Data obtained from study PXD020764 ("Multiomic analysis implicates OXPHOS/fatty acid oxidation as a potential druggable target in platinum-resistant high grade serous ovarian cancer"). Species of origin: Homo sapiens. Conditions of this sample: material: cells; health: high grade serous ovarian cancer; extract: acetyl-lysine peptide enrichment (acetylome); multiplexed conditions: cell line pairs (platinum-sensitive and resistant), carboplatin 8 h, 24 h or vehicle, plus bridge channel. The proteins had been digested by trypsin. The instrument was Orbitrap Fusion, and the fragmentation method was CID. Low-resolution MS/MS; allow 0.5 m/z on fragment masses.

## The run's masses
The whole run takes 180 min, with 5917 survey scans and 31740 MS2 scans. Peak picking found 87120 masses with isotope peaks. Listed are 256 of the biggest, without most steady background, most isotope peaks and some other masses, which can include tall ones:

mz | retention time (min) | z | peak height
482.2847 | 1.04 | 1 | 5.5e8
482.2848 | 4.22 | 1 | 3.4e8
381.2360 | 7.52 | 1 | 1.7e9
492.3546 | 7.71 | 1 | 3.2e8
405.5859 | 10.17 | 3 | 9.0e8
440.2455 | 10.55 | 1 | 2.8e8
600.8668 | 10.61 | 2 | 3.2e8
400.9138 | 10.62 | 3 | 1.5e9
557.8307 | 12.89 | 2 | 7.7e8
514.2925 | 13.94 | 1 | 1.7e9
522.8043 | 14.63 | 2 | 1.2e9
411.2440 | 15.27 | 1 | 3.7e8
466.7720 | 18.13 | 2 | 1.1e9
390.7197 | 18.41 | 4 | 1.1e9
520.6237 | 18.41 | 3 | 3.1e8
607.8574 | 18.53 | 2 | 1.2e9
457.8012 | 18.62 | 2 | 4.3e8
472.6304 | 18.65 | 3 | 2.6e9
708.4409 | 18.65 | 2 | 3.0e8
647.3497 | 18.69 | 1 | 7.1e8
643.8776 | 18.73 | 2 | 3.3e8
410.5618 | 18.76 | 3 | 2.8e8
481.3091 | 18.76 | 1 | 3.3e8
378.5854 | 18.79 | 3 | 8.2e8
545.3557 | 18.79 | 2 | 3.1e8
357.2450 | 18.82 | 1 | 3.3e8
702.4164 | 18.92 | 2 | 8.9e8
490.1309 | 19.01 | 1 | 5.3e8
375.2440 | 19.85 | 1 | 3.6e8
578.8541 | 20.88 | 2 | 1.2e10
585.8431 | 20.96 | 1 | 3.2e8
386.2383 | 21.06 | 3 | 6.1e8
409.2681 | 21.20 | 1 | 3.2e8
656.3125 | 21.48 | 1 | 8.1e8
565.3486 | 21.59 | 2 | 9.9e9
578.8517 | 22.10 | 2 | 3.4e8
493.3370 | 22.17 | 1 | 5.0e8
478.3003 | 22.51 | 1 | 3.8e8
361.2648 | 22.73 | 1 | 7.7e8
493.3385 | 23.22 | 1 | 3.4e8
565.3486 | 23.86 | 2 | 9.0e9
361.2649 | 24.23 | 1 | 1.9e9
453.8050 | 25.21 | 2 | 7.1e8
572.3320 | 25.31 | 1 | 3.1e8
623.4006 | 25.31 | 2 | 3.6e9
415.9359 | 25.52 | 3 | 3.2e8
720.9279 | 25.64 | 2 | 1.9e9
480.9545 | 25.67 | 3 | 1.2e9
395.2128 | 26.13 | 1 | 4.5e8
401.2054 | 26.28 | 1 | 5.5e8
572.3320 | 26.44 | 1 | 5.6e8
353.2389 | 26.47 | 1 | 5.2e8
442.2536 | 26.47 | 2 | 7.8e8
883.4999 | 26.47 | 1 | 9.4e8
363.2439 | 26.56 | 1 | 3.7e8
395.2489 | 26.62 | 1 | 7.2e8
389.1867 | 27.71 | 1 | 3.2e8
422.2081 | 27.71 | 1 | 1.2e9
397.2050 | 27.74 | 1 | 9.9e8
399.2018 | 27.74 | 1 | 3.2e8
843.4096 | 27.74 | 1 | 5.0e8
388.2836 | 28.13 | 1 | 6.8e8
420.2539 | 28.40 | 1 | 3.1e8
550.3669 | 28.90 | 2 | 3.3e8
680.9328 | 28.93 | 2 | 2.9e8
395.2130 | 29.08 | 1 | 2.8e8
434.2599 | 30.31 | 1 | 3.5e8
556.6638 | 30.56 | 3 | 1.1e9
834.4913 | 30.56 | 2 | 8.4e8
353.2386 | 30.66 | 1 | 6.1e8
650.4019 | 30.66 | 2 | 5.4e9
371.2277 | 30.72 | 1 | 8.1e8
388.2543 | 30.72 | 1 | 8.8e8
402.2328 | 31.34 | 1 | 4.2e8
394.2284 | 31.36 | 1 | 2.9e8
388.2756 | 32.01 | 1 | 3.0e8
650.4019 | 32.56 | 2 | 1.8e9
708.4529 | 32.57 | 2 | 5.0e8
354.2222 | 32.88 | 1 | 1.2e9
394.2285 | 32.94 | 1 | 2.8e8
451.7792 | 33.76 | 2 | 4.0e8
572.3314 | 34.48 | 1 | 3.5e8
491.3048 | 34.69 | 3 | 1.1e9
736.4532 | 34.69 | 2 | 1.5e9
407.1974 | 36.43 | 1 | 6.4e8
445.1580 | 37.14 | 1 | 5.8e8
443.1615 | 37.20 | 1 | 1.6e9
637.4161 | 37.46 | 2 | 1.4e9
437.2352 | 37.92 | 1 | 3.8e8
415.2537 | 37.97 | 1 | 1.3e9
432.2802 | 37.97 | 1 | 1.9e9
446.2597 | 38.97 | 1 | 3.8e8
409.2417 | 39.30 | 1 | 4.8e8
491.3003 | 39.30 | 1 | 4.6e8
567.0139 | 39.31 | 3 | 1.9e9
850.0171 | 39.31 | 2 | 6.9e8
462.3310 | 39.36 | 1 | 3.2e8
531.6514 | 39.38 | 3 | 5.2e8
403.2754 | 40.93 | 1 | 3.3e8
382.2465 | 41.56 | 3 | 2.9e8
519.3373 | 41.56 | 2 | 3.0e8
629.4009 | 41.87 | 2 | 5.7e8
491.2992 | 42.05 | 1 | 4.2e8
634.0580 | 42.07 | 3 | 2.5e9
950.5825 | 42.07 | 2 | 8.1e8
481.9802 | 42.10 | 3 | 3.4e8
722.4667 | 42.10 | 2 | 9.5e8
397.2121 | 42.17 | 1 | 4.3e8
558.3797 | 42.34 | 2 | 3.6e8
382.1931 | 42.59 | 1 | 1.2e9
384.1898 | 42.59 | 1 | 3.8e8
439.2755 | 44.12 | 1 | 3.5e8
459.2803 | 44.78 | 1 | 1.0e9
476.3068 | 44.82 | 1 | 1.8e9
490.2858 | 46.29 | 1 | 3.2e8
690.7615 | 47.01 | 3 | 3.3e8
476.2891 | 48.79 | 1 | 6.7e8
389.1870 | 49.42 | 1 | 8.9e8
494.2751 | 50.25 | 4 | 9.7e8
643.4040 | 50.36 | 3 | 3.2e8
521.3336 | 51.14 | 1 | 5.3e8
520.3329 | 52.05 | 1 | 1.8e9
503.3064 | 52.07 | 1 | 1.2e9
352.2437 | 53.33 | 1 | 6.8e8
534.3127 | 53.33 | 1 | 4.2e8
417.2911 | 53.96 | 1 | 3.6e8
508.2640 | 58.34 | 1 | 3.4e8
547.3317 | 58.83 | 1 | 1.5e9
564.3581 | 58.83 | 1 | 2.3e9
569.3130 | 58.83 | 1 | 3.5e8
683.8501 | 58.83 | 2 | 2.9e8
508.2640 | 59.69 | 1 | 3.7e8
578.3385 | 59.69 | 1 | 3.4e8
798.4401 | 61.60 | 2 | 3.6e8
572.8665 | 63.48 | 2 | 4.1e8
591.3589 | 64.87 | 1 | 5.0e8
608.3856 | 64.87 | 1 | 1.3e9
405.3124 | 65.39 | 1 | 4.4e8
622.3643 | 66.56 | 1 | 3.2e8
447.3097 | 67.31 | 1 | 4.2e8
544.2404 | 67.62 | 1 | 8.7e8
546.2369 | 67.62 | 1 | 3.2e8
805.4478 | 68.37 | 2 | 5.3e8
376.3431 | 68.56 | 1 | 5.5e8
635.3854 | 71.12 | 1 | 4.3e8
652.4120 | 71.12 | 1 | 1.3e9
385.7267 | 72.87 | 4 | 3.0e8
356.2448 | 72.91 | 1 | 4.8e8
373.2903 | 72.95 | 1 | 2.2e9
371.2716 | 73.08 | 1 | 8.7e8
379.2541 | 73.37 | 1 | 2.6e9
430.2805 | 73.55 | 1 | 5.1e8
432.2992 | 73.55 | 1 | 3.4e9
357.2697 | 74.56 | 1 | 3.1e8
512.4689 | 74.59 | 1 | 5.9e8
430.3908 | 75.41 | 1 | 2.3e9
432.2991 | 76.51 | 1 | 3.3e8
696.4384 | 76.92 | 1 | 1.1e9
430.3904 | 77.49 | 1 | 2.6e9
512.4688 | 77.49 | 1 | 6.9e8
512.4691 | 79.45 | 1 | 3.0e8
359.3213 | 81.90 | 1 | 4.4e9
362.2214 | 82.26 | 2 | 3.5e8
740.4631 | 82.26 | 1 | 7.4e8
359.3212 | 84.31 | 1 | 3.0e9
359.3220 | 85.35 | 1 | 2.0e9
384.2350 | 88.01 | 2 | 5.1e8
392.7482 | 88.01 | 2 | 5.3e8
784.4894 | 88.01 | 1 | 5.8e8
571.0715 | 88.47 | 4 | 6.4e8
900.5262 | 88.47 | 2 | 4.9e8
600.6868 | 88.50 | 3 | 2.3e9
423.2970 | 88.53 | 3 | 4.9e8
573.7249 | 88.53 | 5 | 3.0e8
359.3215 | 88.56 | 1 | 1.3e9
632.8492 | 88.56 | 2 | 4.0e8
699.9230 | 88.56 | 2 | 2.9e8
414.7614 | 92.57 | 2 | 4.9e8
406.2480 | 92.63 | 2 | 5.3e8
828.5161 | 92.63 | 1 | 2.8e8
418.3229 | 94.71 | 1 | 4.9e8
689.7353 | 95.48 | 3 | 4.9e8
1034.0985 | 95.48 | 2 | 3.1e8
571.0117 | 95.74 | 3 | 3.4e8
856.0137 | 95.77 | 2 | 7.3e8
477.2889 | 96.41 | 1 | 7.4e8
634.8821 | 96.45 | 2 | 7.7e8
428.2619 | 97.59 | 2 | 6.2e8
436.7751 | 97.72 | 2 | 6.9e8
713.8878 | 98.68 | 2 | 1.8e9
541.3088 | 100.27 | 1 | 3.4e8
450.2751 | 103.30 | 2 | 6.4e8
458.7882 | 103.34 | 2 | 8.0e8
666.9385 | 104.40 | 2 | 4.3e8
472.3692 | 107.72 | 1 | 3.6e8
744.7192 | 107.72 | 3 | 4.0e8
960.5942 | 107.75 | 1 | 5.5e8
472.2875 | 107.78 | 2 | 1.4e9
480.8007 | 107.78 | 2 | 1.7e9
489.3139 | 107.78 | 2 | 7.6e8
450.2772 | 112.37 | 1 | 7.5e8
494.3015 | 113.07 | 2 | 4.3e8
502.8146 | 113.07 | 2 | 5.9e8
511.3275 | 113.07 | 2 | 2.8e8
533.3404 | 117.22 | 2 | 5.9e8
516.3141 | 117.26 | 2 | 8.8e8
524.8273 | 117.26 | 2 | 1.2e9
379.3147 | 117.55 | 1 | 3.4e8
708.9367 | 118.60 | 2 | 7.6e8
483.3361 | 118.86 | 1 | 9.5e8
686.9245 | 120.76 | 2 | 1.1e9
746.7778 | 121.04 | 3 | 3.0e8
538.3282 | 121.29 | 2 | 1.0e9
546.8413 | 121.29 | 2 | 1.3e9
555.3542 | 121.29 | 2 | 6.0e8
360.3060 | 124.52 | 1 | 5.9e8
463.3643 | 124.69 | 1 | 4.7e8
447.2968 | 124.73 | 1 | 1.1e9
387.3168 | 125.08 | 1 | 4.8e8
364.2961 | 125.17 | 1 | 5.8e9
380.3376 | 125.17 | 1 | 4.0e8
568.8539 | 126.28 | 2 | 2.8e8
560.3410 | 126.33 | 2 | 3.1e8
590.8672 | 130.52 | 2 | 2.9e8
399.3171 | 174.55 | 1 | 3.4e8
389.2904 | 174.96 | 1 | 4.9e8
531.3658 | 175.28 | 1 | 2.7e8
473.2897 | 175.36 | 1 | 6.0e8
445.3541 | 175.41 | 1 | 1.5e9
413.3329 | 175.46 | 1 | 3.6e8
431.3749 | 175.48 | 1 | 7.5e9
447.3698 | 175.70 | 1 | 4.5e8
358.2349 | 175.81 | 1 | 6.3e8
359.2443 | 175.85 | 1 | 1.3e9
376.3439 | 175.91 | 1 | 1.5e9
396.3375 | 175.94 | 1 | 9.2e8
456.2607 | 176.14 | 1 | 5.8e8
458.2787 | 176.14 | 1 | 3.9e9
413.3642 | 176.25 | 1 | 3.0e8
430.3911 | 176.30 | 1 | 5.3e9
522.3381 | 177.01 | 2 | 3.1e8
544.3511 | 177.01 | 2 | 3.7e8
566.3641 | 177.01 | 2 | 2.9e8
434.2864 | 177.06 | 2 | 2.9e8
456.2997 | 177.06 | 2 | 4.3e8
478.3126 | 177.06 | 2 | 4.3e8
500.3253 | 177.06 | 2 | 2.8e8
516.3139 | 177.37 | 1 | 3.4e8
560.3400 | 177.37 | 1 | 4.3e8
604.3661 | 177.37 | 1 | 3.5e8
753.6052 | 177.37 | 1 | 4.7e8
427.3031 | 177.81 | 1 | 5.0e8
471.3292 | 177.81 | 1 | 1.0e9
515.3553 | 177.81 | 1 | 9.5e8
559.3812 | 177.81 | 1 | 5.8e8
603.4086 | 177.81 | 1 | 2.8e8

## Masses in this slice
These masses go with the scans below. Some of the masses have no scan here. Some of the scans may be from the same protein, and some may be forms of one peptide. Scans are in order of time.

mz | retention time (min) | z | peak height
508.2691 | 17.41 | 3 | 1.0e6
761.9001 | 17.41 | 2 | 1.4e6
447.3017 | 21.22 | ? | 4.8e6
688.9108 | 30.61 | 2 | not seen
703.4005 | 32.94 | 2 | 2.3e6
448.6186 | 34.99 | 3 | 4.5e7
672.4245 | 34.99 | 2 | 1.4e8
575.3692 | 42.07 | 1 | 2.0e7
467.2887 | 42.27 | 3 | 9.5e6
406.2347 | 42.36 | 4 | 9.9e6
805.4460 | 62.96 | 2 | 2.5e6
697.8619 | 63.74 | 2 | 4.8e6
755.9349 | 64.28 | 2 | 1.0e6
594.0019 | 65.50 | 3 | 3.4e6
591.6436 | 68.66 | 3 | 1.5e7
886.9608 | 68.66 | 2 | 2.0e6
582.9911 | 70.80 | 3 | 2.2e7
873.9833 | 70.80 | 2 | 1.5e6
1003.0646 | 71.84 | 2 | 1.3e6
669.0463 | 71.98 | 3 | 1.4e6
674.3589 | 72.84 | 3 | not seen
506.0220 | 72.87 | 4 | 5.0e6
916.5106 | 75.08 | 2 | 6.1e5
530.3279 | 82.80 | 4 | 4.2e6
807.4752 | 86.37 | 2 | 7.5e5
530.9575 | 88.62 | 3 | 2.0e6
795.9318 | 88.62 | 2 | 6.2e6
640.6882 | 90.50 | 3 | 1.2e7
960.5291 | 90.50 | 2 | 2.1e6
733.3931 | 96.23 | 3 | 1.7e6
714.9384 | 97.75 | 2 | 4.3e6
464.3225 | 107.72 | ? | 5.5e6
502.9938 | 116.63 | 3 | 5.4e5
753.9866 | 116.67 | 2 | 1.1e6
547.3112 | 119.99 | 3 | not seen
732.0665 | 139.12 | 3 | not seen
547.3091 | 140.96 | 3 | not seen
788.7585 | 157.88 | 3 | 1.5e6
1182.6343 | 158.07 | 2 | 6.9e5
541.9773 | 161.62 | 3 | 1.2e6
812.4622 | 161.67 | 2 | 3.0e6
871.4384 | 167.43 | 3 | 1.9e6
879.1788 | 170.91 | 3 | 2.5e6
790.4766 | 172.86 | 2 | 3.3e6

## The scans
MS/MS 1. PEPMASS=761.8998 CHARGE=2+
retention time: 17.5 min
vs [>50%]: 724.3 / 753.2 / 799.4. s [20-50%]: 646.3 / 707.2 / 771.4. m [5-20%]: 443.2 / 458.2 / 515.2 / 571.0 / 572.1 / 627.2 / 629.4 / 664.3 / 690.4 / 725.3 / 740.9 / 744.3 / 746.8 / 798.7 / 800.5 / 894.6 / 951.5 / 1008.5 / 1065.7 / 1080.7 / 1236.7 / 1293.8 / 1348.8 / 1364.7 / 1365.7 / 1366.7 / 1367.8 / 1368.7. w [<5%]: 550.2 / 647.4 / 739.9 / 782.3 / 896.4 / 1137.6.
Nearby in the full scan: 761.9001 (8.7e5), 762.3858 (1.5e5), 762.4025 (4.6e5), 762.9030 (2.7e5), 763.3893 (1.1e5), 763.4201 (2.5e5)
ID: [TMT6plex]-GGNGGGK[Acetyl]PPSGPNR
Certainty: 99%
Assigned peaks: {"b7": 799.4, "y7": 724.3, "precursor-18^2": 753.2, "y7-17": 707.2, "a7": 771.4, "b6": 629.4, "y11": 1065.7, "y6": 627.2, "b10": 1080.7, "b3": 458.2, "y4": 443.2, "y7 13C": 725.3, "b13": 1348.8, "y10": 1008.5, "b7 13C": 800.5, "b4": 515.2, "y9": 951.5, "y13": 1236.7, "y8": 894.6, "b8": 896.4, "b11": 1137.6, "b7-17": 782.3}

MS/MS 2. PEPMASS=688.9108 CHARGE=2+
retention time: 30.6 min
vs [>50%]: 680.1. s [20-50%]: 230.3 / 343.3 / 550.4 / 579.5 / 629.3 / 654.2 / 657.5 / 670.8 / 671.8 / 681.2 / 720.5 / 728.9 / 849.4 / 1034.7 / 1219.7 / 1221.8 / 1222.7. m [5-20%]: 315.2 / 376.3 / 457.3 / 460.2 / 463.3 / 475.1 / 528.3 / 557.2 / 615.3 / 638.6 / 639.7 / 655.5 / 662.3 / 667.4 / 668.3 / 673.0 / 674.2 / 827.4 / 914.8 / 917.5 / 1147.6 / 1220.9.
ID: [TMT6plex]-INAEK[Acetyl]SSK[TMT6plex]
Certainty: 99%
Assigned peaks: {"precursor-18^2": 680.1, "b4": 657.5, "y7": 1034.7, "y3": 550.4, "b1": 343.3, "y4": 720.5, "y5": 849.4, "b5": 827.4, "b2": 457.3, "b3": 528.3, "y2": 463.3, "b6": 914.8, "a1": 315.2, "y1": 376.3}

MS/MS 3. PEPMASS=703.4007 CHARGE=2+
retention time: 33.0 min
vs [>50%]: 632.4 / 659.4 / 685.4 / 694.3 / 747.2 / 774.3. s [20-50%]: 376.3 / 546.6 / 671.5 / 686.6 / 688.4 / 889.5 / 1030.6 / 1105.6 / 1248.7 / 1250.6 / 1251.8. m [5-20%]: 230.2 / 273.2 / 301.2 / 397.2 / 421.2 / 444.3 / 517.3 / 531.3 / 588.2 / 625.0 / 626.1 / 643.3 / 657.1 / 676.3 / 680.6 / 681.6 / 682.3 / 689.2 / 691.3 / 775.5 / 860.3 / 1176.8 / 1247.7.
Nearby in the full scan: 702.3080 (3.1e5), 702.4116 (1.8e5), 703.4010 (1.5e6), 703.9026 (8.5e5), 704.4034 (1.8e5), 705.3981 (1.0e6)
ID: [TMT6plex]-ASEDDIK[Acetyl]K[TMT6plex]
Certainty: 99%
Assigned peaks: {"y3": 659.4, "b5": 747.2, "b4": 632.4, "precursor-18^2": 694.3, "y4": 774.3, "y1": 376.3, "y2": 546.6, "b7": 1030.6, "y7": 1105.6, "y5": 889.5, "b6": 860.3, "b3": 517.3, "b1": 301.2, "y4 13C": 775.5, "a1": 273.2}

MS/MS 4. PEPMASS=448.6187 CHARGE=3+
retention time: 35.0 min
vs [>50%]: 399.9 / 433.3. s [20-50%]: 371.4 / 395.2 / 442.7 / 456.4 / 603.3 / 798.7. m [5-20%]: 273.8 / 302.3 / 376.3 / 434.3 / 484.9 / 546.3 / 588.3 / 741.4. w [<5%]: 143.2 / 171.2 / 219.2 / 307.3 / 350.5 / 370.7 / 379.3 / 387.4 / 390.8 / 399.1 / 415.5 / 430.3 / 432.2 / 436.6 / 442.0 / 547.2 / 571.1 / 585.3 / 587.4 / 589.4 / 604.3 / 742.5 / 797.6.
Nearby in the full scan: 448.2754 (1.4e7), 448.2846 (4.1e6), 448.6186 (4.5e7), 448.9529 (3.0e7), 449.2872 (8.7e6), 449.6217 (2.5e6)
ID: [TMT6plex]-GLFGPPIGK[TMT6plex]
Certainty: 99%
Assigned peaks: {"y2": 433.3, "b6^2": 399.9, "b6": 798.7, "precursor-18^3": 442.7, "b7^2": 456.4, "b8^2": 484.9, "y2 13C": 434.3, "y1": 376.3, "y3": 546.3, "y3^2": 273.8, "y6^2": 399.1, "y5^2": 370.7}

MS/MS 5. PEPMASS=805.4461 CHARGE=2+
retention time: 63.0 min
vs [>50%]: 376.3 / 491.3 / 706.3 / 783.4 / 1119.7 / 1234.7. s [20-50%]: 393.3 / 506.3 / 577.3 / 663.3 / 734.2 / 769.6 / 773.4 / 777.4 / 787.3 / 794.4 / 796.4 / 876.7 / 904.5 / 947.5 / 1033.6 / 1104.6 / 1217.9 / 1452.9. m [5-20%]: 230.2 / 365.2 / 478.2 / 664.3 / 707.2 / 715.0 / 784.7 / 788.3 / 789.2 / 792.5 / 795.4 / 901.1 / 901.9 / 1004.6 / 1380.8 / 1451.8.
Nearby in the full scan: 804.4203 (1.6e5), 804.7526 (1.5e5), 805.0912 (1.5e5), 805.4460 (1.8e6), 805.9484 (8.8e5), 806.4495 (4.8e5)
ID: [TMT6plex]-YLAEVAAGDDK[TMT6plex]
Certainty: 99%
Assigned peaks: {"b4": 706.3, "y1": 376.3, "y2": 491.3, "b9": 1119.7, "b10": 1234.7, "y4": 663.3, "b6": 876.7, "y5": 734.2, "b7": 947.5, "b3": 577.3, "y7": 904.5, "precursor-18^2": 796.4, "b2": 506.3, "y9": 1104.6, "y10": 1217.9, "y8": 1033.6, "b1": 393.3, "a5": 777.4, "a1": 365.2, "b4 13C": 707.2, "y4 13C": 664.3, "a2": 478.2, "b8": 1004.6}

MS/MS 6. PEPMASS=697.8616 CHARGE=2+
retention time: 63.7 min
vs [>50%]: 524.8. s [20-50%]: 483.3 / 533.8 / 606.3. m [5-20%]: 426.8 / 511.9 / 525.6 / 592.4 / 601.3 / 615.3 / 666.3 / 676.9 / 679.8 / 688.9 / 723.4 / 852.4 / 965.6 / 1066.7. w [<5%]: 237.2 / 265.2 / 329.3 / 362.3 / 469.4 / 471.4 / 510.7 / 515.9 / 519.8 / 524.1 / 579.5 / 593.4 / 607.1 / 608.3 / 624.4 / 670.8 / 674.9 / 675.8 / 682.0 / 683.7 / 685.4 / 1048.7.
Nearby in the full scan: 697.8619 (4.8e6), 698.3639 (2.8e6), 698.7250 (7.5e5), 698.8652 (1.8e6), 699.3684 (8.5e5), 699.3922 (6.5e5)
ID: [TMT6plex]-AK[Acetyl]HDELTYF
Certainty: 99%
Assigned peaks: {"b7^2": 533.8, "b6^2": 483.3, "b8^2": 615.3, "b5^2": 426.8, "b6": 965.6, "b7": 1066.7, "b4": 723.4, "b5": 852.4, "y2": 329.3, "b3": 608.3, "b7-18": 1048.7, "b2": 471.4}

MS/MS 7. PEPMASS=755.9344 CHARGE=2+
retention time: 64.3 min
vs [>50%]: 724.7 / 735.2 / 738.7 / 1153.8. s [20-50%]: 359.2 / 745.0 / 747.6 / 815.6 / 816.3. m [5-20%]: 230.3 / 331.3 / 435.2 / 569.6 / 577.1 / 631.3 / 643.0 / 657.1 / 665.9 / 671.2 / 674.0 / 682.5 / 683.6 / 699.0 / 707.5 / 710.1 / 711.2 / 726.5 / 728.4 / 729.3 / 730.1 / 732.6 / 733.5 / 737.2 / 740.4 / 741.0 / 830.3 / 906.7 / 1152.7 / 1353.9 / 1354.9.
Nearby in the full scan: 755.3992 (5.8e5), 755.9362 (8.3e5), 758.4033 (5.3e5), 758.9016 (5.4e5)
ID: [TMT6plex]-EPIIC[Carbamidomethyl]K[Acetyl]NIPR
Certainty: 90%
Assigned peaks: {"b1": 359.2, "y9": 1152.7, "b4": 682.5, "a1": 331.3, "y9^2": 577.1, "b3": 569.6}

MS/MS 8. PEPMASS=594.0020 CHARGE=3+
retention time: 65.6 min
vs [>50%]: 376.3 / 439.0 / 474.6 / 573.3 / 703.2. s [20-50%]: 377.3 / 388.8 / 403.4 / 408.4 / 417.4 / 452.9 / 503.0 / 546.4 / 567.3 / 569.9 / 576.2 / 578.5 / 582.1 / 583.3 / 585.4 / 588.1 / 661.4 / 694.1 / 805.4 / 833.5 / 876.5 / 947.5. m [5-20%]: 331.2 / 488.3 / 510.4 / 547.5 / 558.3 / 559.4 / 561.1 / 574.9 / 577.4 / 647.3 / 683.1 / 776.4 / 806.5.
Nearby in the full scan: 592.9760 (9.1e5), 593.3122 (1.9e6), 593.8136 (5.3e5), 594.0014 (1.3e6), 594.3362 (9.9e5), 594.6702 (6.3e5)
Relative to scan 5, this peptide measures about 170.11 Da heavier. The peaks in common include that scan's b6, b7 and y1. Shifted by that mass: that scan's y2 to 661.4 (y3 here), y4 to 833.5 (y5 here).
ID: [TMT6plex]-YLAEVAAGDDK[Acetyl]K[TMT6plex]
Certainty: 99%
Assigned peaks: {"b6^2": 439.0, "y1": 376.3, "b7^2": 474.6, "b11^2": 703.2, "y5^2": 417.4, "y6^2": 452.9, "y2": 546.4, "b8^2": 503.0, "y5": 833.5, "b6": 876.5, "y1 13C": 377.3, "precursor-18^3": 588.1, "b5": 805.4, "b5^2": 403.4, "b7": 947.5, "y4^2": 388.8, "y3": 661.4, "b3-18": 559.4, "y7^2 or b2-18": 488.3, "y4": 776.4, "b5 13C": 806.5, "y2 13C": 547.5, "y3^2": 331.2}

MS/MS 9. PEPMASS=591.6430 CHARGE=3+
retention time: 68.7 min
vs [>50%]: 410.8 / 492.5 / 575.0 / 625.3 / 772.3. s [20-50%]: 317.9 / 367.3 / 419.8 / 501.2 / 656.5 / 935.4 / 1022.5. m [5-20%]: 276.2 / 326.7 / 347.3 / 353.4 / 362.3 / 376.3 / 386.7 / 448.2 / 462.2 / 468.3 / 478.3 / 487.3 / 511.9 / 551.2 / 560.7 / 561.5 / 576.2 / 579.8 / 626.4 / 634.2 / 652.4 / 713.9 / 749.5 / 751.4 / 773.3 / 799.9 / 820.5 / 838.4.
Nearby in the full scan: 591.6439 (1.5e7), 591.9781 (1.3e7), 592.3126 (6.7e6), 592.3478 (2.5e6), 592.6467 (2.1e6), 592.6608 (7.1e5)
ID: [TMT6plex]-HALTVSYFYDATR
Certainty: 99%
Assigned peaks: {"b7-18^2": 492.5, "b8^2": 575.0, "b6-18^2": 410.8, "y6": 772.3, "y5": 625.3, "b6^2": 419.8, "y8": 1022.5, "b1": 367.3, "y7": 935.4, "b7^2": 501.2, "b9^2": 656.5, "y4": 462.2, "b5^2": 376.3, "b11^2": 749.5, "y6 13C": 773.3, "b10^2": 713.9, "b5": 751.4, "y8^2": 511.9, "b3": 551.2, "b4^2": 326.7, "y7^2": 468.3, "b4": 652.4, "y6^2": 386.7, "b12^2": 799.9, "y5 13C": 626.4, "y3": 347.3, "b6": 838.4, "b6-18": 820.5}

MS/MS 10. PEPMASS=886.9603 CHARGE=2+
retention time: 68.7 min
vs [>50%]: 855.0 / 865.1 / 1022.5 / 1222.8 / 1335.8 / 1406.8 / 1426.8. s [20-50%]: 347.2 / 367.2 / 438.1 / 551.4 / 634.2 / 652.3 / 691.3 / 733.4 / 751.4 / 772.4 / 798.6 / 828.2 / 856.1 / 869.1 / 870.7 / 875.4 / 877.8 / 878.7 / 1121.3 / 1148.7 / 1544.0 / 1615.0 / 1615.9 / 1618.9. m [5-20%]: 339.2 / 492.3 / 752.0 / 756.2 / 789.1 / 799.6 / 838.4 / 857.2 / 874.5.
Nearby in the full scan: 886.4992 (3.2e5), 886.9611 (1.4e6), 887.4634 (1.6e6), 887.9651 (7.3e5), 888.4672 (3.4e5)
The same neutral mass as scan 9, at another charge and at about the same time. Recurring here: scan 9's b1, b3, b4, b5, b6, y3, y6 and y8.
ID: [TMT6plex]-HALTVSYFYDATR
Certainty: 99%
Assigned peaks: {"y12": 1406.8, "y10": 1222.8, "b10": 1426.8, "y11": 1335.8, "y8": 1022.5, "y3": 347.2, "precursor-18^2": 877.8, "b4": 652.3, "b1": 367.2, "b3": 551.4, "y9": 1121.3, "b2": 438.1, "b8": 1148.7, "b5-18": 733.4, "y6": 772.4, "b4-18": 634.2, "b5": 751.4, "b6": 838.4, "a1": 339.2, "b7-18^2": 492.3}

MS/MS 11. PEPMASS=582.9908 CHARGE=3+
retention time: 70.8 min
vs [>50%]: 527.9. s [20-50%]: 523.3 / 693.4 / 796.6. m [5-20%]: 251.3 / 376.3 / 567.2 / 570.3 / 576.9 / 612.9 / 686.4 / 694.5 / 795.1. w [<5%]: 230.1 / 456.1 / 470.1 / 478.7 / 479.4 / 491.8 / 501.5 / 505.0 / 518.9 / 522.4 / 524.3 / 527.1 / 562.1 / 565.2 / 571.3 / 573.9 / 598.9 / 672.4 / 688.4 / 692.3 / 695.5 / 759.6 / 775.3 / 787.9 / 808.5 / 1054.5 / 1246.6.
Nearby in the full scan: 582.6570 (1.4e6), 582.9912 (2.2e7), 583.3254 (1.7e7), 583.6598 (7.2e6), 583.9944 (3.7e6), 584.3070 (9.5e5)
ID: [TMT6plex]-RDFGSFDK[Acetyl]FK[TMT6plex]
Certainty: 99%
Assigned peaks: {"b7^2": 527.9, "y3": 693.4, "y2": 523.3, "y1": 376.3, "b8^2": 612.9, "precursor-18^3": 576.9, "b2^2": 251.3, "b9^2": 686.4, "y3 13C": 694.5, "b7": 1054.5, "y4": 808.5, "y9-18^2": 672.4, "b7-18^2": 518.9, "y2 13C": 524.3, "y8": 1246.6, "b4-17": 688.4}

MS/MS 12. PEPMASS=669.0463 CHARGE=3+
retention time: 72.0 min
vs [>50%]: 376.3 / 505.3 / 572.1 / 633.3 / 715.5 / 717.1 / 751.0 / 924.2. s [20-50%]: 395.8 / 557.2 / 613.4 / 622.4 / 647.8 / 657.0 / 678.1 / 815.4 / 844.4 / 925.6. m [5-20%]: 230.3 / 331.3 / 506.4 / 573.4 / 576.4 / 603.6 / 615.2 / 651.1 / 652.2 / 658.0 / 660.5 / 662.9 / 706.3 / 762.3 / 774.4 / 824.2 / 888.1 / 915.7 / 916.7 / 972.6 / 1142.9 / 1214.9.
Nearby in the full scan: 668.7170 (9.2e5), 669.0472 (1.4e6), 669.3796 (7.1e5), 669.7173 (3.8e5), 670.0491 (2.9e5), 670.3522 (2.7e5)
ID: [TMT6plex]-VVSSIEQK[Acetyl]TEGAEK[TMT6plex]
Certainty: 99%
Assigned peaks: {"b8^2": 572.1, "b12^2": 751.0, "y4": 633.3, "b5 or b11^2": 715.5, "y2": 505.3, "y1": 376.3, "b9^2": 622.4, "b13^2": 815.4, "b10-18^2": 678.1, "b6": 844.4, "b9-18^2": 613.4, "y3": 576.4, "y5": 762.3, "b11-18^2": 706.3, "b7": 972.6, "y2 13C": 506.4}

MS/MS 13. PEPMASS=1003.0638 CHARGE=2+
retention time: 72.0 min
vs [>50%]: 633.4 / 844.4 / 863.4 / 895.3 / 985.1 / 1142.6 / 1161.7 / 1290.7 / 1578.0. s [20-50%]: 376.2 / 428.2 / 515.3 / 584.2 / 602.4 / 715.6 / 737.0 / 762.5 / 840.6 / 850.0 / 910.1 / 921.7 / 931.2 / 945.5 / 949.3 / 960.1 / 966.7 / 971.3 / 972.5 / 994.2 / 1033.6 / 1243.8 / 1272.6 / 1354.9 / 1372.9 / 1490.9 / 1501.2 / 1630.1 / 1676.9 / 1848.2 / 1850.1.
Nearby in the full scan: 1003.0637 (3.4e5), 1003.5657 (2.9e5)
The same neutral mass as scan 12, in a different charge state and at about the same time. Recurring here: that scan's b6, b7, y1, y4 and y5.
ID: [TMT6plex]-VVSSIEQK[Acetyl]TEGAEK[TMT6plex]
Certainty: 99%
Assigned peaks: {"y6": 863.4, "b6": 844.4, "y4": 633.4, "y9": 1290.7, "b8": 1142.6, "y12": 1578.0, "y8": 1161.7, "b4": 602.4, "y13": 1676.9, "b7": 972.5, "b5": 715.6, "b13": 1630.1, "precursor-18^2": 994.2, "y7": 1033.6, "y11": 1490.9, "y1": 376.2, "y5": 762.5, "b2": 428.2, "b3": 515.3, "b10-18": 1354.9, "b4-18": 584.2, "y11-18^2": 737.0, "b10": 1372.9, "y9-18": 1272.6, "b9": 1243.8}

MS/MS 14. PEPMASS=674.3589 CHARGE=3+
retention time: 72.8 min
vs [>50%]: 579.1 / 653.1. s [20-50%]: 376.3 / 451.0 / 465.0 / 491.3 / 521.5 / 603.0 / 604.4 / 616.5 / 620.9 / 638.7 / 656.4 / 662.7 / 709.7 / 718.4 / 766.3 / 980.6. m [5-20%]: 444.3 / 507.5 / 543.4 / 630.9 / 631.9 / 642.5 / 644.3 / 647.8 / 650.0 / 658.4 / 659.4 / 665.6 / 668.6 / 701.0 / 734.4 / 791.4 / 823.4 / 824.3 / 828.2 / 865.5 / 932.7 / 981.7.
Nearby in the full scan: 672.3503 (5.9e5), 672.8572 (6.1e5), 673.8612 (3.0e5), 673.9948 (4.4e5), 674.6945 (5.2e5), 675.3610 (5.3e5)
ID: [TMT6plex]-GHFYGHLDFNLDK[TMT6plex]
Certainty: 99%
Assigned peaks: {"b8^2 or y12^3": 579.1, "b6^2": 465.0, "b10^2": 709.7, "b7^2": 521.5, "y2": 491.3, "y1": 376.3, "y4": 718.4, "y3": 604.4, "y6": 980.6, "y5": 865.5, "b5": 791.4, "b4": 734.4, "y6 13C": 981.7, "b12^2": 823.4, "y9^2": 644.3, "precursor-18^3": 668.6}

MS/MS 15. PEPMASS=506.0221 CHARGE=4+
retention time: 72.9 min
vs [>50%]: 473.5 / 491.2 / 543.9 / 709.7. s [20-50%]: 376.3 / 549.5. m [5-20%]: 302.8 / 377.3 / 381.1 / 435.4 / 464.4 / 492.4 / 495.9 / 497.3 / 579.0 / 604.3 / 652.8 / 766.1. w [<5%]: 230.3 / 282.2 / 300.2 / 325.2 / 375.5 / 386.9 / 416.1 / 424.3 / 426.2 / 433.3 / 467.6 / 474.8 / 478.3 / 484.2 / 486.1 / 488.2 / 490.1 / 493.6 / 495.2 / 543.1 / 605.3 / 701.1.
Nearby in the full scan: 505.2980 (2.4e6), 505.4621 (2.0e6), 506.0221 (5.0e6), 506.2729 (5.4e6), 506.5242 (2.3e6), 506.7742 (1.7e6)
Same neutral mass as scan 14, at another charge and at about the same time. Shared peaks include that scan's b10^2, y1, y2 and y3.
ID: [TMT6plex]-GHFYGHLDFNLDK[TMT6plex]
Certainty: 99%
Assigned peaks: {"b10^2": 709.7, "b10^3": 473.5, "y2": 491.2, "b12^3": 549.5, "y1": 376.3, "b9^3": 435.4, "y2 13C": 492.4, "b8^2 or y12^3": 579.0, "y3": 604.3, "y3^2": 302.8, "y1 13C": 377.3, "b11^2": 766.1, "y3 13C": 605.3}

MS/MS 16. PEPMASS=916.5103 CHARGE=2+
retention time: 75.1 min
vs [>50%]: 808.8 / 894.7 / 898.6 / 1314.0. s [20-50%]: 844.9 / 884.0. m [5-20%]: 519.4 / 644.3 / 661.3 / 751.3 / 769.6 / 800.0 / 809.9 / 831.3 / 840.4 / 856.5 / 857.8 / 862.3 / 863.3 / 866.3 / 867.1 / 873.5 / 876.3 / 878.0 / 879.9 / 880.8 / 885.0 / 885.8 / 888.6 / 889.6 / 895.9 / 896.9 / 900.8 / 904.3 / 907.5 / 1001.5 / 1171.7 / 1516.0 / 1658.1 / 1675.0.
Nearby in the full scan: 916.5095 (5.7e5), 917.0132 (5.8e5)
ID: [TMT6plex]-STTPGGTGIK[Acetyl]PFLER
Certainty: 99%
Assigned peaks: {"y12": 1314.0, "b10": 1171.7, "y5": 661.3, "b3": 519.4, "precursor-18^2": 907.5, "b7 or y6": 831.3, "y8 or b9": 1001.5, "y5-17": 644.3, "b8": 888.6, "y14": 1516.0}

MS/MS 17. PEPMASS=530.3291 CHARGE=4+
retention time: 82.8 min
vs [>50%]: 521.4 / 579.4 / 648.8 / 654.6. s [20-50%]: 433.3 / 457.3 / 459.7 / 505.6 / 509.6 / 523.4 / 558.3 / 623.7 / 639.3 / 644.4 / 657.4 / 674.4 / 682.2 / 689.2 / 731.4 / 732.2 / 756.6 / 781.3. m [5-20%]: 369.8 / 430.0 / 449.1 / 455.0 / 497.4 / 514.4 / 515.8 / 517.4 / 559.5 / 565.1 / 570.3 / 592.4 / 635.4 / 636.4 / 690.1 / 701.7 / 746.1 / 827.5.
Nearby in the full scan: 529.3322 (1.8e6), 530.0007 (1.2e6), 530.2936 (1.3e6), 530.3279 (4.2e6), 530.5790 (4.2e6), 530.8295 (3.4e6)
ID: [TMT6plex]-NLLSVAYK[TMT6plex]NVVGARR
Certainty: 99%
Assigned peaks: {"b14^3": 648.8, "y5": 558.3, "b8^2": 674.4, "y10^2": 682.2, "y11^2 or b9^2": 731.4, "b5": 756.6, "y6 or b4": 657.4, "b10^2": 781.3, "b2": 457.3, "y8^2": 565.1, "b3": 570.3, "b6": 827.5}

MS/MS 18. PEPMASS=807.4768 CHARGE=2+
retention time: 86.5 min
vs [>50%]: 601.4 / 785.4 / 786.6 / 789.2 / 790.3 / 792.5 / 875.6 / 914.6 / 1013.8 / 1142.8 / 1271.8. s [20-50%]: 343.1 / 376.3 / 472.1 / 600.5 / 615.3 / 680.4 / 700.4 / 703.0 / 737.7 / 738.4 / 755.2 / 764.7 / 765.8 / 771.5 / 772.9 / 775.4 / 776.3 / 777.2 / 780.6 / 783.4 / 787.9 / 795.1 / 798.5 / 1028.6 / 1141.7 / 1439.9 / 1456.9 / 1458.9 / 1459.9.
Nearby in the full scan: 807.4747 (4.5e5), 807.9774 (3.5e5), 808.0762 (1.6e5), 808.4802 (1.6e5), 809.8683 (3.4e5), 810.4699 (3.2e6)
ID: [TMT6plex]-LEEVTGK[Acetyl]LQVAR
Certainty: 99%
Assigned peaks: {"b3": 601.4, "y9": 1013.8, "y8": 914.6, "y11": 1271.8, "y10": 1142.8, "precursor-18^2": 798.5, "b4": 700.4, "b5-18": 783.4, "b7": 1028.6, "b8": 1141.7, "b11": 1439.9, "b1": 343.1}

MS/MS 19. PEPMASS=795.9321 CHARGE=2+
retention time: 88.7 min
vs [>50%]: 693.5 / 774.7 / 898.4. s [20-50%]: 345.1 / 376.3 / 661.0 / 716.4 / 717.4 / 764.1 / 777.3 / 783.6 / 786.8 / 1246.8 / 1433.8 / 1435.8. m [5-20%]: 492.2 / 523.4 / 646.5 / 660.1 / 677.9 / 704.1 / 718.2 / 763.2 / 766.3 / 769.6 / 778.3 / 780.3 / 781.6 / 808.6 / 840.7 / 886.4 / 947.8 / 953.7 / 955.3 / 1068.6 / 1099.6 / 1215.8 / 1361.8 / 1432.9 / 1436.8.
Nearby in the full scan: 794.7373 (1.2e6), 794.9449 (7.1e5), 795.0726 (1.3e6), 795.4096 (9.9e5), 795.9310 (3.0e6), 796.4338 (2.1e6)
Compared with scan 11, the neutral mass is about 156.10 Da lighter. The peaks in common include that scan's y1, y2, y3, y4 and y8. Moved by the same mass: scan 11's b7 to 898.4 (b6 here).
ID: [TMT6plex]-DFGSFDK[Acetyl]FK[TMT6plex]
Certainty: 99%
Assigned peaks: {"y3": 693.5, "b6": 898.4, "precursor-18^2": 786.8, "y8": 1246.8, "y1": 376.3, "b1": 345.1, "b5": 783.6, "y7": 1099.6, "b7": 1068.6, "y2": 523.4, "y4": 808.6, "b8": 1215.8, "b2": 492.2}

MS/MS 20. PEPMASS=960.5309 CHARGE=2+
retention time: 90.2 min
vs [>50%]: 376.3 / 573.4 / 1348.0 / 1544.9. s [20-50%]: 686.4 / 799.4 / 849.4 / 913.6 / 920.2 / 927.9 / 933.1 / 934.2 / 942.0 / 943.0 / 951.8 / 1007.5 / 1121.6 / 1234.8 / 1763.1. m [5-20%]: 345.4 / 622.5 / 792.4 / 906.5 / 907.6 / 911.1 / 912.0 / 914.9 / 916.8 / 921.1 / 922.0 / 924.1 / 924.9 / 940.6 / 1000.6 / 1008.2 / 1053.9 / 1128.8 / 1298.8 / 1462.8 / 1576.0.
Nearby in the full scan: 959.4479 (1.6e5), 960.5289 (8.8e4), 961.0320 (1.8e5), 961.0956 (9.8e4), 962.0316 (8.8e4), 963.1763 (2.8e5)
ID: [TMT6plex]-DIDILNSAGK[Acetyl]MDK[TMT6plex]
Certainty: 99%
Assigned peaks: {"b3": 573.4, "y10": 1348.0, "y1": 376.3, "b12": 1544.9, "precursor-18^2": 951.8, "y9": 1234.8, "b5": 799.4, "b6": 913.6, "b4": 686.4, "y8": 1121.6, "y5": 849.4, "y7": 1007.5, "y3": 622.5, "b1": 345.4, "y4": 792.4, "y12": 1576.0, "y11": 1462.8, "b9": 1128.8, "b7": 1000.6, "b10": 1298.8}

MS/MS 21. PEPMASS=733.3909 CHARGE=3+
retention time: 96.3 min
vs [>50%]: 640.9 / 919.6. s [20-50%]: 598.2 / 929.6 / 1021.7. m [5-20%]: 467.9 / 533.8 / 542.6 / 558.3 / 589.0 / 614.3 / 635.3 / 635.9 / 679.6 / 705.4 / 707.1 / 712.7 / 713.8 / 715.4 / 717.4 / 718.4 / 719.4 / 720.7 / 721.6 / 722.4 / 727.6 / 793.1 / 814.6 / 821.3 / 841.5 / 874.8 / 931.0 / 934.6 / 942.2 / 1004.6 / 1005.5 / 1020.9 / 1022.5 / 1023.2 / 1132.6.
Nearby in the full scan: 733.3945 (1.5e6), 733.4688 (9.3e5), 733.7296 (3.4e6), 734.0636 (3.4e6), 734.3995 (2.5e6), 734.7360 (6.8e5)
ID: [TMT6plex]-SWVLVDHQYNIYLYR
Certainty: 99%
Assigned peaks: {"b8^2": 598.2, "b6": 929.6, "y7": 1004.6, "b4": 715.4, "y9^2": 635.3, "b7^2": 533.8, "y6": 841.5, "y7 13C": 1005.5, "b5": 814.6, "b9^2": 679.6, "b13^2": 931.0, "y4": 614.3, "b12^2": 874.8, "b11^2": 793.1, "y8": 1132.6, "b8-18^2": 589.0}

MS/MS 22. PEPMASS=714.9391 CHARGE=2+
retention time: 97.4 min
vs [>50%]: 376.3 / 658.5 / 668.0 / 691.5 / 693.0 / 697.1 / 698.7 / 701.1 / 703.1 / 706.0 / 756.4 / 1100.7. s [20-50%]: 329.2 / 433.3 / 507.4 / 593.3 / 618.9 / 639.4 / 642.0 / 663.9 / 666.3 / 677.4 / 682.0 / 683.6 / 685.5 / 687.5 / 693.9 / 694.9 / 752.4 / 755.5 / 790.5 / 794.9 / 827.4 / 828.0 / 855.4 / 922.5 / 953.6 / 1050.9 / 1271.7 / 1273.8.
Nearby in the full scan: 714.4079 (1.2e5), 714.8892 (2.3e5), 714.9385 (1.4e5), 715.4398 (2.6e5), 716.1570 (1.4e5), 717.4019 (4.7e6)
ID: [TMT6plex]-VFYLK[Acetyl]MK[TMT6plex]
Certainty: 99%
Assigned peaks: {"precursor-18^2": 706.0, "y6": 1100.7, "y1": 376.3, "b3": 639.4, "y2": 507.4, "y3": 677.4, "y5": 953.6, "y4": 790.5, "b1": 329.2, "b5": 922.5, "b4": 752.4}

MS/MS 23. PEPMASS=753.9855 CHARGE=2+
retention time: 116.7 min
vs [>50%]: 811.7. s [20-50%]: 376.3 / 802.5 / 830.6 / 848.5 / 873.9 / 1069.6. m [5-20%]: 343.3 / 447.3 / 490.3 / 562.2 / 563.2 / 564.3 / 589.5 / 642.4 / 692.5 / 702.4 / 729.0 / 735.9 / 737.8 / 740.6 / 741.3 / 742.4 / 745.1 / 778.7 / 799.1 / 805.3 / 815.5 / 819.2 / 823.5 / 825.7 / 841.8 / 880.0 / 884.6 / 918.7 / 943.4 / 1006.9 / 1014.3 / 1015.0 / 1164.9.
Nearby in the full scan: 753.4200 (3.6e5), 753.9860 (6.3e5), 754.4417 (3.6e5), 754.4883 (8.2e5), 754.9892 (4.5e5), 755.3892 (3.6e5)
ID: [TMT6plex]-LFVLLQTSK[TMT6plex]
Certainty: 99%
Assigned peaks: {"y1": 376.3, "y3": 564.3, "precursor-18^2": 745.1, "b4": 702.4, "y5": 805.3, "b2": 490.3, "y8": 1164.9, "y6": 918.7, "b5": 815.5, "y4": 692.5, "b3": 589.5, "b6": 943.4, "b1": 343.3}

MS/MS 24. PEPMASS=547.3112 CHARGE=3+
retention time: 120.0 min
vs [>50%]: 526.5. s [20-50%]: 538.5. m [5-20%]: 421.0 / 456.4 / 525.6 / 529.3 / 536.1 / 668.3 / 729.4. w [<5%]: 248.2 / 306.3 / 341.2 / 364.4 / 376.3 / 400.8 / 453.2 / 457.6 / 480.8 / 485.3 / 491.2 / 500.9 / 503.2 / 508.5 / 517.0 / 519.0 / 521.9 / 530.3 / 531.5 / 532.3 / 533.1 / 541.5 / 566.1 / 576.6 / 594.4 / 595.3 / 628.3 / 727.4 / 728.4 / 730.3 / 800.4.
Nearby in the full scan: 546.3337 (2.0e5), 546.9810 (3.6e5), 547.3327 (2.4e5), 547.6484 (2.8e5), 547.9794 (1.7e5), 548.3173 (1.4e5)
ID: [TMT6plex]-SPTLVIAYLM[Oxidation]MR
Certainty: 80%
Also possible: [TMT6plex]-SPTLVIAYLMM[Oxidation]R (confidence 10%)
Assigned peaks (top candidate): {"b7^2": 456.4, "b6^2": 421.0, "y5": 729.4, "y6": 800.4, "y3": 453.2, "y5 13C": 730.3, "y6^2": 400.8, "b9^2": 594.4}

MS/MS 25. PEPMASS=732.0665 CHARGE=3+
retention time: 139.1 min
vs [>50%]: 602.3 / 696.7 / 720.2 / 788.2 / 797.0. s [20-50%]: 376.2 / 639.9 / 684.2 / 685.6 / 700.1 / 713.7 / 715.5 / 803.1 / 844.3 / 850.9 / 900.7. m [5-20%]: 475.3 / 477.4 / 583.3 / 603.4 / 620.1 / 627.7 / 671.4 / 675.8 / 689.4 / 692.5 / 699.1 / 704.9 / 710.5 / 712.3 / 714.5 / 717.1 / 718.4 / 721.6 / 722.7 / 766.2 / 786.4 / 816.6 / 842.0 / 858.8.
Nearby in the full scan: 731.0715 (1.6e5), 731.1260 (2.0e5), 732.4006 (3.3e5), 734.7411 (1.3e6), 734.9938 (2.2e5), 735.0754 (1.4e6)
ID: [TMT6plex]-FSVFYYEILNSPEK[TMT6plex]
Certainty: 90%
Assigned peaks: {"b11^2": 797.0, "y3": 602.3, "b9^2": 696.7, "b8^2": 639.9, "y1": 376.2, "b4": 710.5, "b7^2": 583.3, "y4": 689.4, "y3 13C": 603.4, "y5-17": 786.4, "y11^2": 816.6, "y4-18": 671.4}

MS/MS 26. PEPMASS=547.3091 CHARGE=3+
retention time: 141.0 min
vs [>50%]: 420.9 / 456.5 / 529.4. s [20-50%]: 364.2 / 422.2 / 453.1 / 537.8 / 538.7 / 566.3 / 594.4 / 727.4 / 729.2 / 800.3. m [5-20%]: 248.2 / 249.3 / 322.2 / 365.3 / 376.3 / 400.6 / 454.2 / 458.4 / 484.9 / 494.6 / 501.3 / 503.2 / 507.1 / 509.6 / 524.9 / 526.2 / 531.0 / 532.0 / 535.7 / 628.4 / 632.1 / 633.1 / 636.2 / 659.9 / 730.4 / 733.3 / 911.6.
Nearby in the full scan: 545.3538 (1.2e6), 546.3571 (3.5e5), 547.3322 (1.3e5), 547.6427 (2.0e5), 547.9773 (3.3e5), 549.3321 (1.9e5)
ID: [TMT6plex]-SPTLVIAYLMM[Oxidation]R
Certainty: 95%
Assigned peaks: {"b7^2": 456.5, "b6^2": 420.9, "b9^2": 594.4, "y5": 729.2, "b8^2": 537.8, "y3": 453.1, "b5": 727.4, "y4": 566.3, "y6": 800.3, "b5^2": 364.2, "b4": 628.4, "b10^2": 659.9, "b11^2": 733.3, "y2": 322.2, "y3 13C": 454.2, "y5 13C": 730.4, "y6^2": 400.6, "b7": 911.6}

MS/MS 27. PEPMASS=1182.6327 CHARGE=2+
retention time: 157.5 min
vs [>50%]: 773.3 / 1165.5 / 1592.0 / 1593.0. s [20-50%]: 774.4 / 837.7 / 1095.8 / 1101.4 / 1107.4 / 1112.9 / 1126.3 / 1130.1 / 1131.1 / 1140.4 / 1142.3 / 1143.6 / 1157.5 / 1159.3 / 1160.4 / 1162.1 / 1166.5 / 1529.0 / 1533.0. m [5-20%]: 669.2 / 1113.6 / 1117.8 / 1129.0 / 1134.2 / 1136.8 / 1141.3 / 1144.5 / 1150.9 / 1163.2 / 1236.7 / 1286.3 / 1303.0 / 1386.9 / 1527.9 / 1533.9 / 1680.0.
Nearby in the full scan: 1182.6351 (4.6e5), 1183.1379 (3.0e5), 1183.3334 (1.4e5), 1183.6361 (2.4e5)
ID: [TMT6plex]-DQANDGLSSALLILYLDSAR
Certainty: 60%
Assigned peaks: {"b5": 773.3, "y15": 1592.0, "y7": 837.7, "b5 13C": 774.4, "b13": 1527.9, "b9": 1117.8}

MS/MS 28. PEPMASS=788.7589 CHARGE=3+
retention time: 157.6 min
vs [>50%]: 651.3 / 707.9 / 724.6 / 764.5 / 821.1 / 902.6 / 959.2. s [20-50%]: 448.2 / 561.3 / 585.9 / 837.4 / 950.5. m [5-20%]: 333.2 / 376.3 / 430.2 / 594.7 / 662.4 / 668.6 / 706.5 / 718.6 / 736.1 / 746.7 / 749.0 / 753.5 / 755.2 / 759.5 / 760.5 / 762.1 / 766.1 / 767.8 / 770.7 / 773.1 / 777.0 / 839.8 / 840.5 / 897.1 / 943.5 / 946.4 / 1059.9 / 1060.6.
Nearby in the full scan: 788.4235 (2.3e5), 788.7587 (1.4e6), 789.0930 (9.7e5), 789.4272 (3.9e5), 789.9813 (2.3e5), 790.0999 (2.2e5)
ID: [TMT6plex]-DQANDGLSSALLILYLDSAR
Certainty: 99%
Assigned peaks: {"b13^2": 764.5, "b14^2": 821.1, "b12^2": 707.9, "b15^2": 902.6, "b16^2": 959.2, "b11^2": 651.3, "b10-18^2": 585.9, "y4": 448.2, "y7": 837.4, "y8": 950.5, "y5": 561.3, "y14^2": 767.8, "y18^2": 946.4, "b10^2": 594.7, "b18^2": 1059.9, "y3": 333.2, "b7": 943.5, "y4-18": 430.2}

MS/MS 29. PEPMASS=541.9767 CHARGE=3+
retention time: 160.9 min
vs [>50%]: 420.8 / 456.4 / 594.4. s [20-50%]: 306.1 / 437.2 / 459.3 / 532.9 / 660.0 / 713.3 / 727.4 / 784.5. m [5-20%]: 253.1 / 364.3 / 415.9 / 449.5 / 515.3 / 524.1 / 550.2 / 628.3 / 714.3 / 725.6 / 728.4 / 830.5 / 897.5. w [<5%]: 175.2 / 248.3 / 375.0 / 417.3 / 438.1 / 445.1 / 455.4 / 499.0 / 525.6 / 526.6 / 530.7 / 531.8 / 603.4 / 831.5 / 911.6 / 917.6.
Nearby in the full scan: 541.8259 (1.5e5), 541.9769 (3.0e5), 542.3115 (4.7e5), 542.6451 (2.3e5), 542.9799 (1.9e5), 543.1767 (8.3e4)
Against scan 26, the neutral mass is about 16.00 Da lighter. The peaks in common include scan 26's b4, b5, b5^2, b6^2, b7, b7^2, b9^2 and b10^2. Shifted by that mass, divided by the ion's charge: that scan's b11^2 to 725.6, y2 to 306.1, y3 to 437.2, y4 to 550.2, y5 to 713.3.
ID: [TMT6plex]-SPTLVIAYLMMR
Certainty: 99%
Assigned peaks: {"b7^2": 456.4, "b9^2": 594.4, "b6^2": 420.8, "b10^2": 660.0, "y5": 713.3, "y3": 437.2, "y6": 784.5, "y2": 306.1, "b5": 727.4, "y4": 550.2, "b5^2": 364.3, "y7^2": 449.5, "b11^2": 725.6, "b4": 628.3, "y5 13C": 714.3, "b3": 515.3, "y7": 897.5, "b5 13C": 728.4, "b7": 911.6, "y8^2": 499.0, "y3 13C": 438.1, "y1": 175.2}

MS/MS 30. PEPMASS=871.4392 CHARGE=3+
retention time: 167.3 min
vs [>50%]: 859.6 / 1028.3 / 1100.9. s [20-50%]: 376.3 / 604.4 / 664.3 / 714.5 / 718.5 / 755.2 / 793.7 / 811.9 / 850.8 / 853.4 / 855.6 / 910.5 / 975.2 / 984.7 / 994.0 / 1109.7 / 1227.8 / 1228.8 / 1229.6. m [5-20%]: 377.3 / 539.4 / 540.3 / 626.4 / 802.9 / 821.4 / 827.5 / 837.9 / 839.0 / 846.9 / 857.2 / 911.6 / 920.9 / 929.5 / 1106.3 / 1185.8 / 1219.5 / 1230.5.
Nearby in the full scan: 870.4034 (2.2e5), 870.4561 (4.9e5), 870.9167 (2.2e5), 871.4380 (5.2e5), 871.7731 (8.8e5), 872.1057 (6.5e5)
ID: [TMT6plex]-TAFDEAIAELDTLSEESYK[TMT6plex] with a sodium ion in place of a proton (+21.982 Da) (unlocalised)
Certainty: 90%
Assigned peaks: {"y15^2": 975.2, "y1": 376.3, "b11^2": 714.5, "b4": 664.3, "b16^2": 994.0, "y14^2": 910.5, "y10^2": 718.5, "y2": 539.4, "y3": 626.4, "b13^2": 821.4, "y8": 1185.8, "y17^2": 1106.3, "b15^2": 929.5}

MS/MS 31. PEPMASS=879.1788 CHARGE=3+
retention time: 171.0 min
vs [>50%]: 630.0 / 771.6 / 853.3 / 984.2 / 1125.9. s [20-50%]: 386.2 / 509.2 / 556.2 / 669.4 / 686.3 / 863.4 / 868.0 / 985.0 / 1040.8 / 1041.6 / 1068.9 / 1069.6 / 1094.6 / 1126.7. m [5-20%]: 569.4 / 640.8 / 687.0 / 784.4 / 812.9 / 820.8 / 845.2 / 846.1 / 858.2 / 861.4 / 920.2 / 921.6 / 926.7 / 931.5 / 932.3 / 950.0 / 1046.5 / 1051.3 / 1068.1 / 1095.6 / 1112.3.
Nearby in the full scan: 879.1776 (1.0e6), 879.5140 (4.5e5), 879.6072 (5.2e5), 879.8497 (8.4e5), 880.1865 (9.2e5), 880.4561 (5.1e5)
ID: [TMT6plex]-LILPHVDIQLK[Acetyl]YFDLGLPNR
Certainty: 99%
Assigned peaks: {"b11^2": 771.6, "b17^2": 1125.9, "b14^2": 984.2, "b12^2": 853.3, "b9^2": 630.0, "y9": 1094.6, "b16^2": 1068.9, "y3": 386.2, "y5": 556.2, "b15^2": 1040.8, "y6": 669.4, "b10^2": 686.3, "y8": 931.5, "b3": 569.4, "b13^2": 926.7, "y7": 784.4, "y9 13C": 1095.6}

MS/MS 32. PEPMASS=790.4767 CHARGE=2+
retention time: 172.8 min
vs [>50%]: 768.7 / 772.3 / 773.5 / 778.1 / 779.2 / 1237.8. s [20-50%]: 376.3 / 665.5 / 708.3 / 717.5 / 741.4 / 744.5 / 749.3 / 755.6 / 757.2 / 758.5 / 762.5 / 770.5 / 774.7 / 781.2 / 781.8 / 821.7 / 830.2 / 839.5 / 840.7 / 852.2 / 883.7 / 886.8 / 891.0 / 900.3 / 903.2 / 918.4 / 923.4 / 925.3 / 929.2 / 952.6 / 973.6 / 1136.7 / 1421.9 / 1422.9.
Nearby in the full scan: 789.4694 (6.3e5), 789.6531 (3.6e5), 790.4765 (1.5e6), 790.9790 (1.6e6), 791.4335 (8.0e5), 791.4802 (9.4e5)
ID: [TMT6plex]-LTYTMILNLLR
Certainty: 99%
Assigned peaks: {"y10": 1237.8, "b6": 952.6, "b5": 839.5, "y9": 1136.7, "b4": 708.3, "y8": 973.6, "precursor-18^2": 781.2, "y6": 741.4}

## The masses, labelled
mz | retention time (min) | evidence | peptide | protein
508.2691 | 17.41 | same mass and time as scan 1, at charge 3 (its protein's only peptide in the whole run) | [TMT6plex]-GGNGGGK[Acetyl]PPSGPNR | STAG2 (rests on one peptide)
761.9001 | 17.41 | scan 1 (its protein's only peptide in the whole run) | [TMT6plex]-GGNGGGK[Acetyl]PPSGPNR | STAG2 (rests on one peptide)
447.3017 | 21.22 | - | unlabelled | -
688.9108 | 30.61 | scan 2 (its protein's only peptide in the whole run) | [TMT6plex]-INAEK[Acetyl]SSK[TMT6plex] | DPY30 (rests on one peptide)
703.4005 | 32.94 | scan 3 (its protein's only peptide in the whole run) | [TMT6plex]-ASEDDIK[Acetyl]K[TMT6plex] | ATF2 (rests on one peptide)
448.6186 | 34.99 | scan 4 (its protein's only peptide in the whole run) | [TMT6plex]-GLFGPPIGK[TMT6plex] | DNAH3 (rests on one peptide)
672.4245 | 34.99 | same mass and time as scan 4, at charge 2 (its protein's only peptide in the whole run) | [TMT6plex]-GLFGPPIGK[TMT6plex] | DNAH3 (rests on one peptide)
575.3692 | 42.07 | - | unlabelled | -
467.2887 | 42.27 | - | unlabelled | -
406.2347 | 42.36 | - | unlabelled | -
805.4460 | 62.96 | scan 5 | [TMT6plex]-YLAEVAAGDDK[TMT6plex] | YWHAZ
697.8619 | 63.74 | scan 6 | [TMT6plex]-AK[Acetyl]HDELTYF | CSTB
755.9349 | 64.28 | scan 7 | [TMT6plex]-EPIIC[Carbamidomethyl]K[Acetyl]NIPR | IDH2
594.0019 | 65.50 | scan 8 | [TMT6plex]-YLAEVAAGDDK[Acetyl]K[TMT6plex] | YWHAZ
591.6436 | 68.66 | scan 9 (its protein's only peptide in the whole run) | [TMT6plex]-HALTVSYFYDATR | HOMER3 (rests on one peptide)
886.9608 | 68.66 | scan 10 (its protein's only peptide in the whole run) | [TMT6plex]-HALTVSYFYDATR | HOMER3 (rests on one peptide)
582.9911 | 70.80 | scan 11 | [TMT6plex]-RDFGSFDK[Acetyl]FK[TMT6plex] | SOD2
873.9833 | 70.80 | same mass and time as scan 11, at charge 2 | [TMT6plex]-RDFGSFDK[Acetyl]FK[TMT6plex] | SOD2
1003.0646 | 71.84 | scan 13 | [TMT6plex]-VVSSIEQK[Acetyl]TEGAEK[TMT6plex] | YWHAZ
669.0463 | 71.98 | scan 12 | [TMT6plex]-VVSSIEQK[Acetyl]TEGAEK[TMT6plex] | YWHAZ
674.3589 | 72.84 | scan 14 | [TMT6plex]-GHFYGHLDFNLDK[TMT6plex] | GYS1
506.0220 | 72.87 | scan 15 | [TMT6plex]-GHFYGHLDFNLDK[TMT6plex] | GYS1
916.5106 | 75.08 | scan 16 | [TMT6plex]-STTPGGTGIK[Acetyl]PFLER | ANLN
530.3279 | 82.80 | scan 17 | [TMT6plex]-NLLSVAYK[TMT6plex]NVVGARR | YWHAZ (or a close relative)
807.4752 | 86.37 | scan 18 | [TMT6plex]-LEEVTGK[Acetyl]LQVAR | PRPF6
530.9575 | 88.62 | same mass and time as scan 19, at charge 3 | [TMT6plex]-DFGSFDK[Acetyl]FK[TMT6plex] | SOD2
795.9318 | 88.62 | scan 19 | [TMT6plex]-DFGSFDK[Acetyl]FK[TMT6plex] | SOD2
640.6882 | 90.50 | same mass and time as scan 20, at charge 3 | [TMT6plex]-DIDILNSAGK[Acetyl]MDK[TMT6plex] | SMARCA5
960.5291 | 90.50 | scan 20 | [TMT6plex]-DIDILNSAGK[Acetyl]MDK[TMT6plex] | SMARCA5
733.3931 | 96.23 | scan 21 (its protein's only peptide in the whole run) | [TMT6plex]-SWVLVDHQYNIYLYR | TTL (rests on one peptide)
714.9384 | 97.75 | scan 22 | [TMT6plex]-VFYLK[Acetyl]MK[TMT6plex] | YWHAZ (or a close relative)
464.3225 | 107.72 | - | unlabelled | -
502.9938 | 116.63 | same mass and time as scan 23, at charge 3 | [TMT6plex]-LFVLLQTSK[TMT6plex] | USP47
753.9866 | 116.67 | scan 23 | [TMT6plex]-LFVLLQTSK[TMT6plex] | USP47
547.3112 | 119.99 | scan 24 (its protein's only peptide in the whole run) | [TMT6plex]-SPTLVIAYLM[Oxidation]MR (site uncertain) | DUSP3 (rests on one peptide)
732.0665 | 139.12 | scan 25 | [TMT6plex]-FSVFYYEILNSPEK[TMT6plex] | YWHAZ (or a close relative)
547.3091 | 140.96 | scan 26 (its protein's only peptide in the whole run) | [TMT6plex]-SPTLVIAYLMM[Oxidation]R | DUSP3 (rests on one peptide)
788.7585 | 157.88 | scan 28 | [TMT6plex]-DQANDGLSSALLILYLDSAR | ESYT2
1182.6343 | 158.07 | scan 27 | [TMT6plex]-DQANDGLSSALLILYLDSAR (uncertain) | ESYT2, if the peptide is right
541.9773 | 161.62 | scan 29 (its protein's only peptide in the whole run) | [TMT6plex]-SPTLVIAYLMMR | DUSP3 (rests on one peptide)
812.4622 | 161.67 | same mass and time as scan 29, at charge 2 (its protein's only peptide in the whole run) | [TMT6plex]-SPTLVIAYLMMR | DUSP3 (rests on one peptide)
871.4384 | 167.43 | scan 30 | [TMT6plex]-TAFDEAIAELDTLSEESYK[TMT6plex] with a sodium ion in place of a proton (+21.982 Da) (unlocalised) | YWHAZ
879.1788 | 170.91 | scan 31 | [TMT6plex]-LILPHVDIQLK[Acetyl]YFDLGLPNR | IDH2
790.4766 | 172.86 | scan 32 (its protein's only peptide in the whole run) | [TMT6plex]-LTYTMILNLLR | SKIC2 (rests on one peptide)

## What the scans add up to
- Scans 5, 8, 12, 13, 17, 22, 25 and 30: 7 peptides of 14-3-3 protein zeta/delta (YWHAZ, P63104). These scans cover residues 42-56, 61-74, 116-122, 128-139, 174-187 and 194-212 of its 245 residues. 3 of the peptides could also come from a close relative.
- Scans 7 and 31: 2 peptides of Isocitrate dehydrogenase [NADP], mitochondrial (IDH2, P48735). These scans cover residues 70-89 and 150-159 of its 452 residues.
- Scans 11 and 19: 2 peptides of Superoxide dismutase [Mn], mitochondrial (SOD2, P04179). These scans cover residues 123-132 of its 222 residues.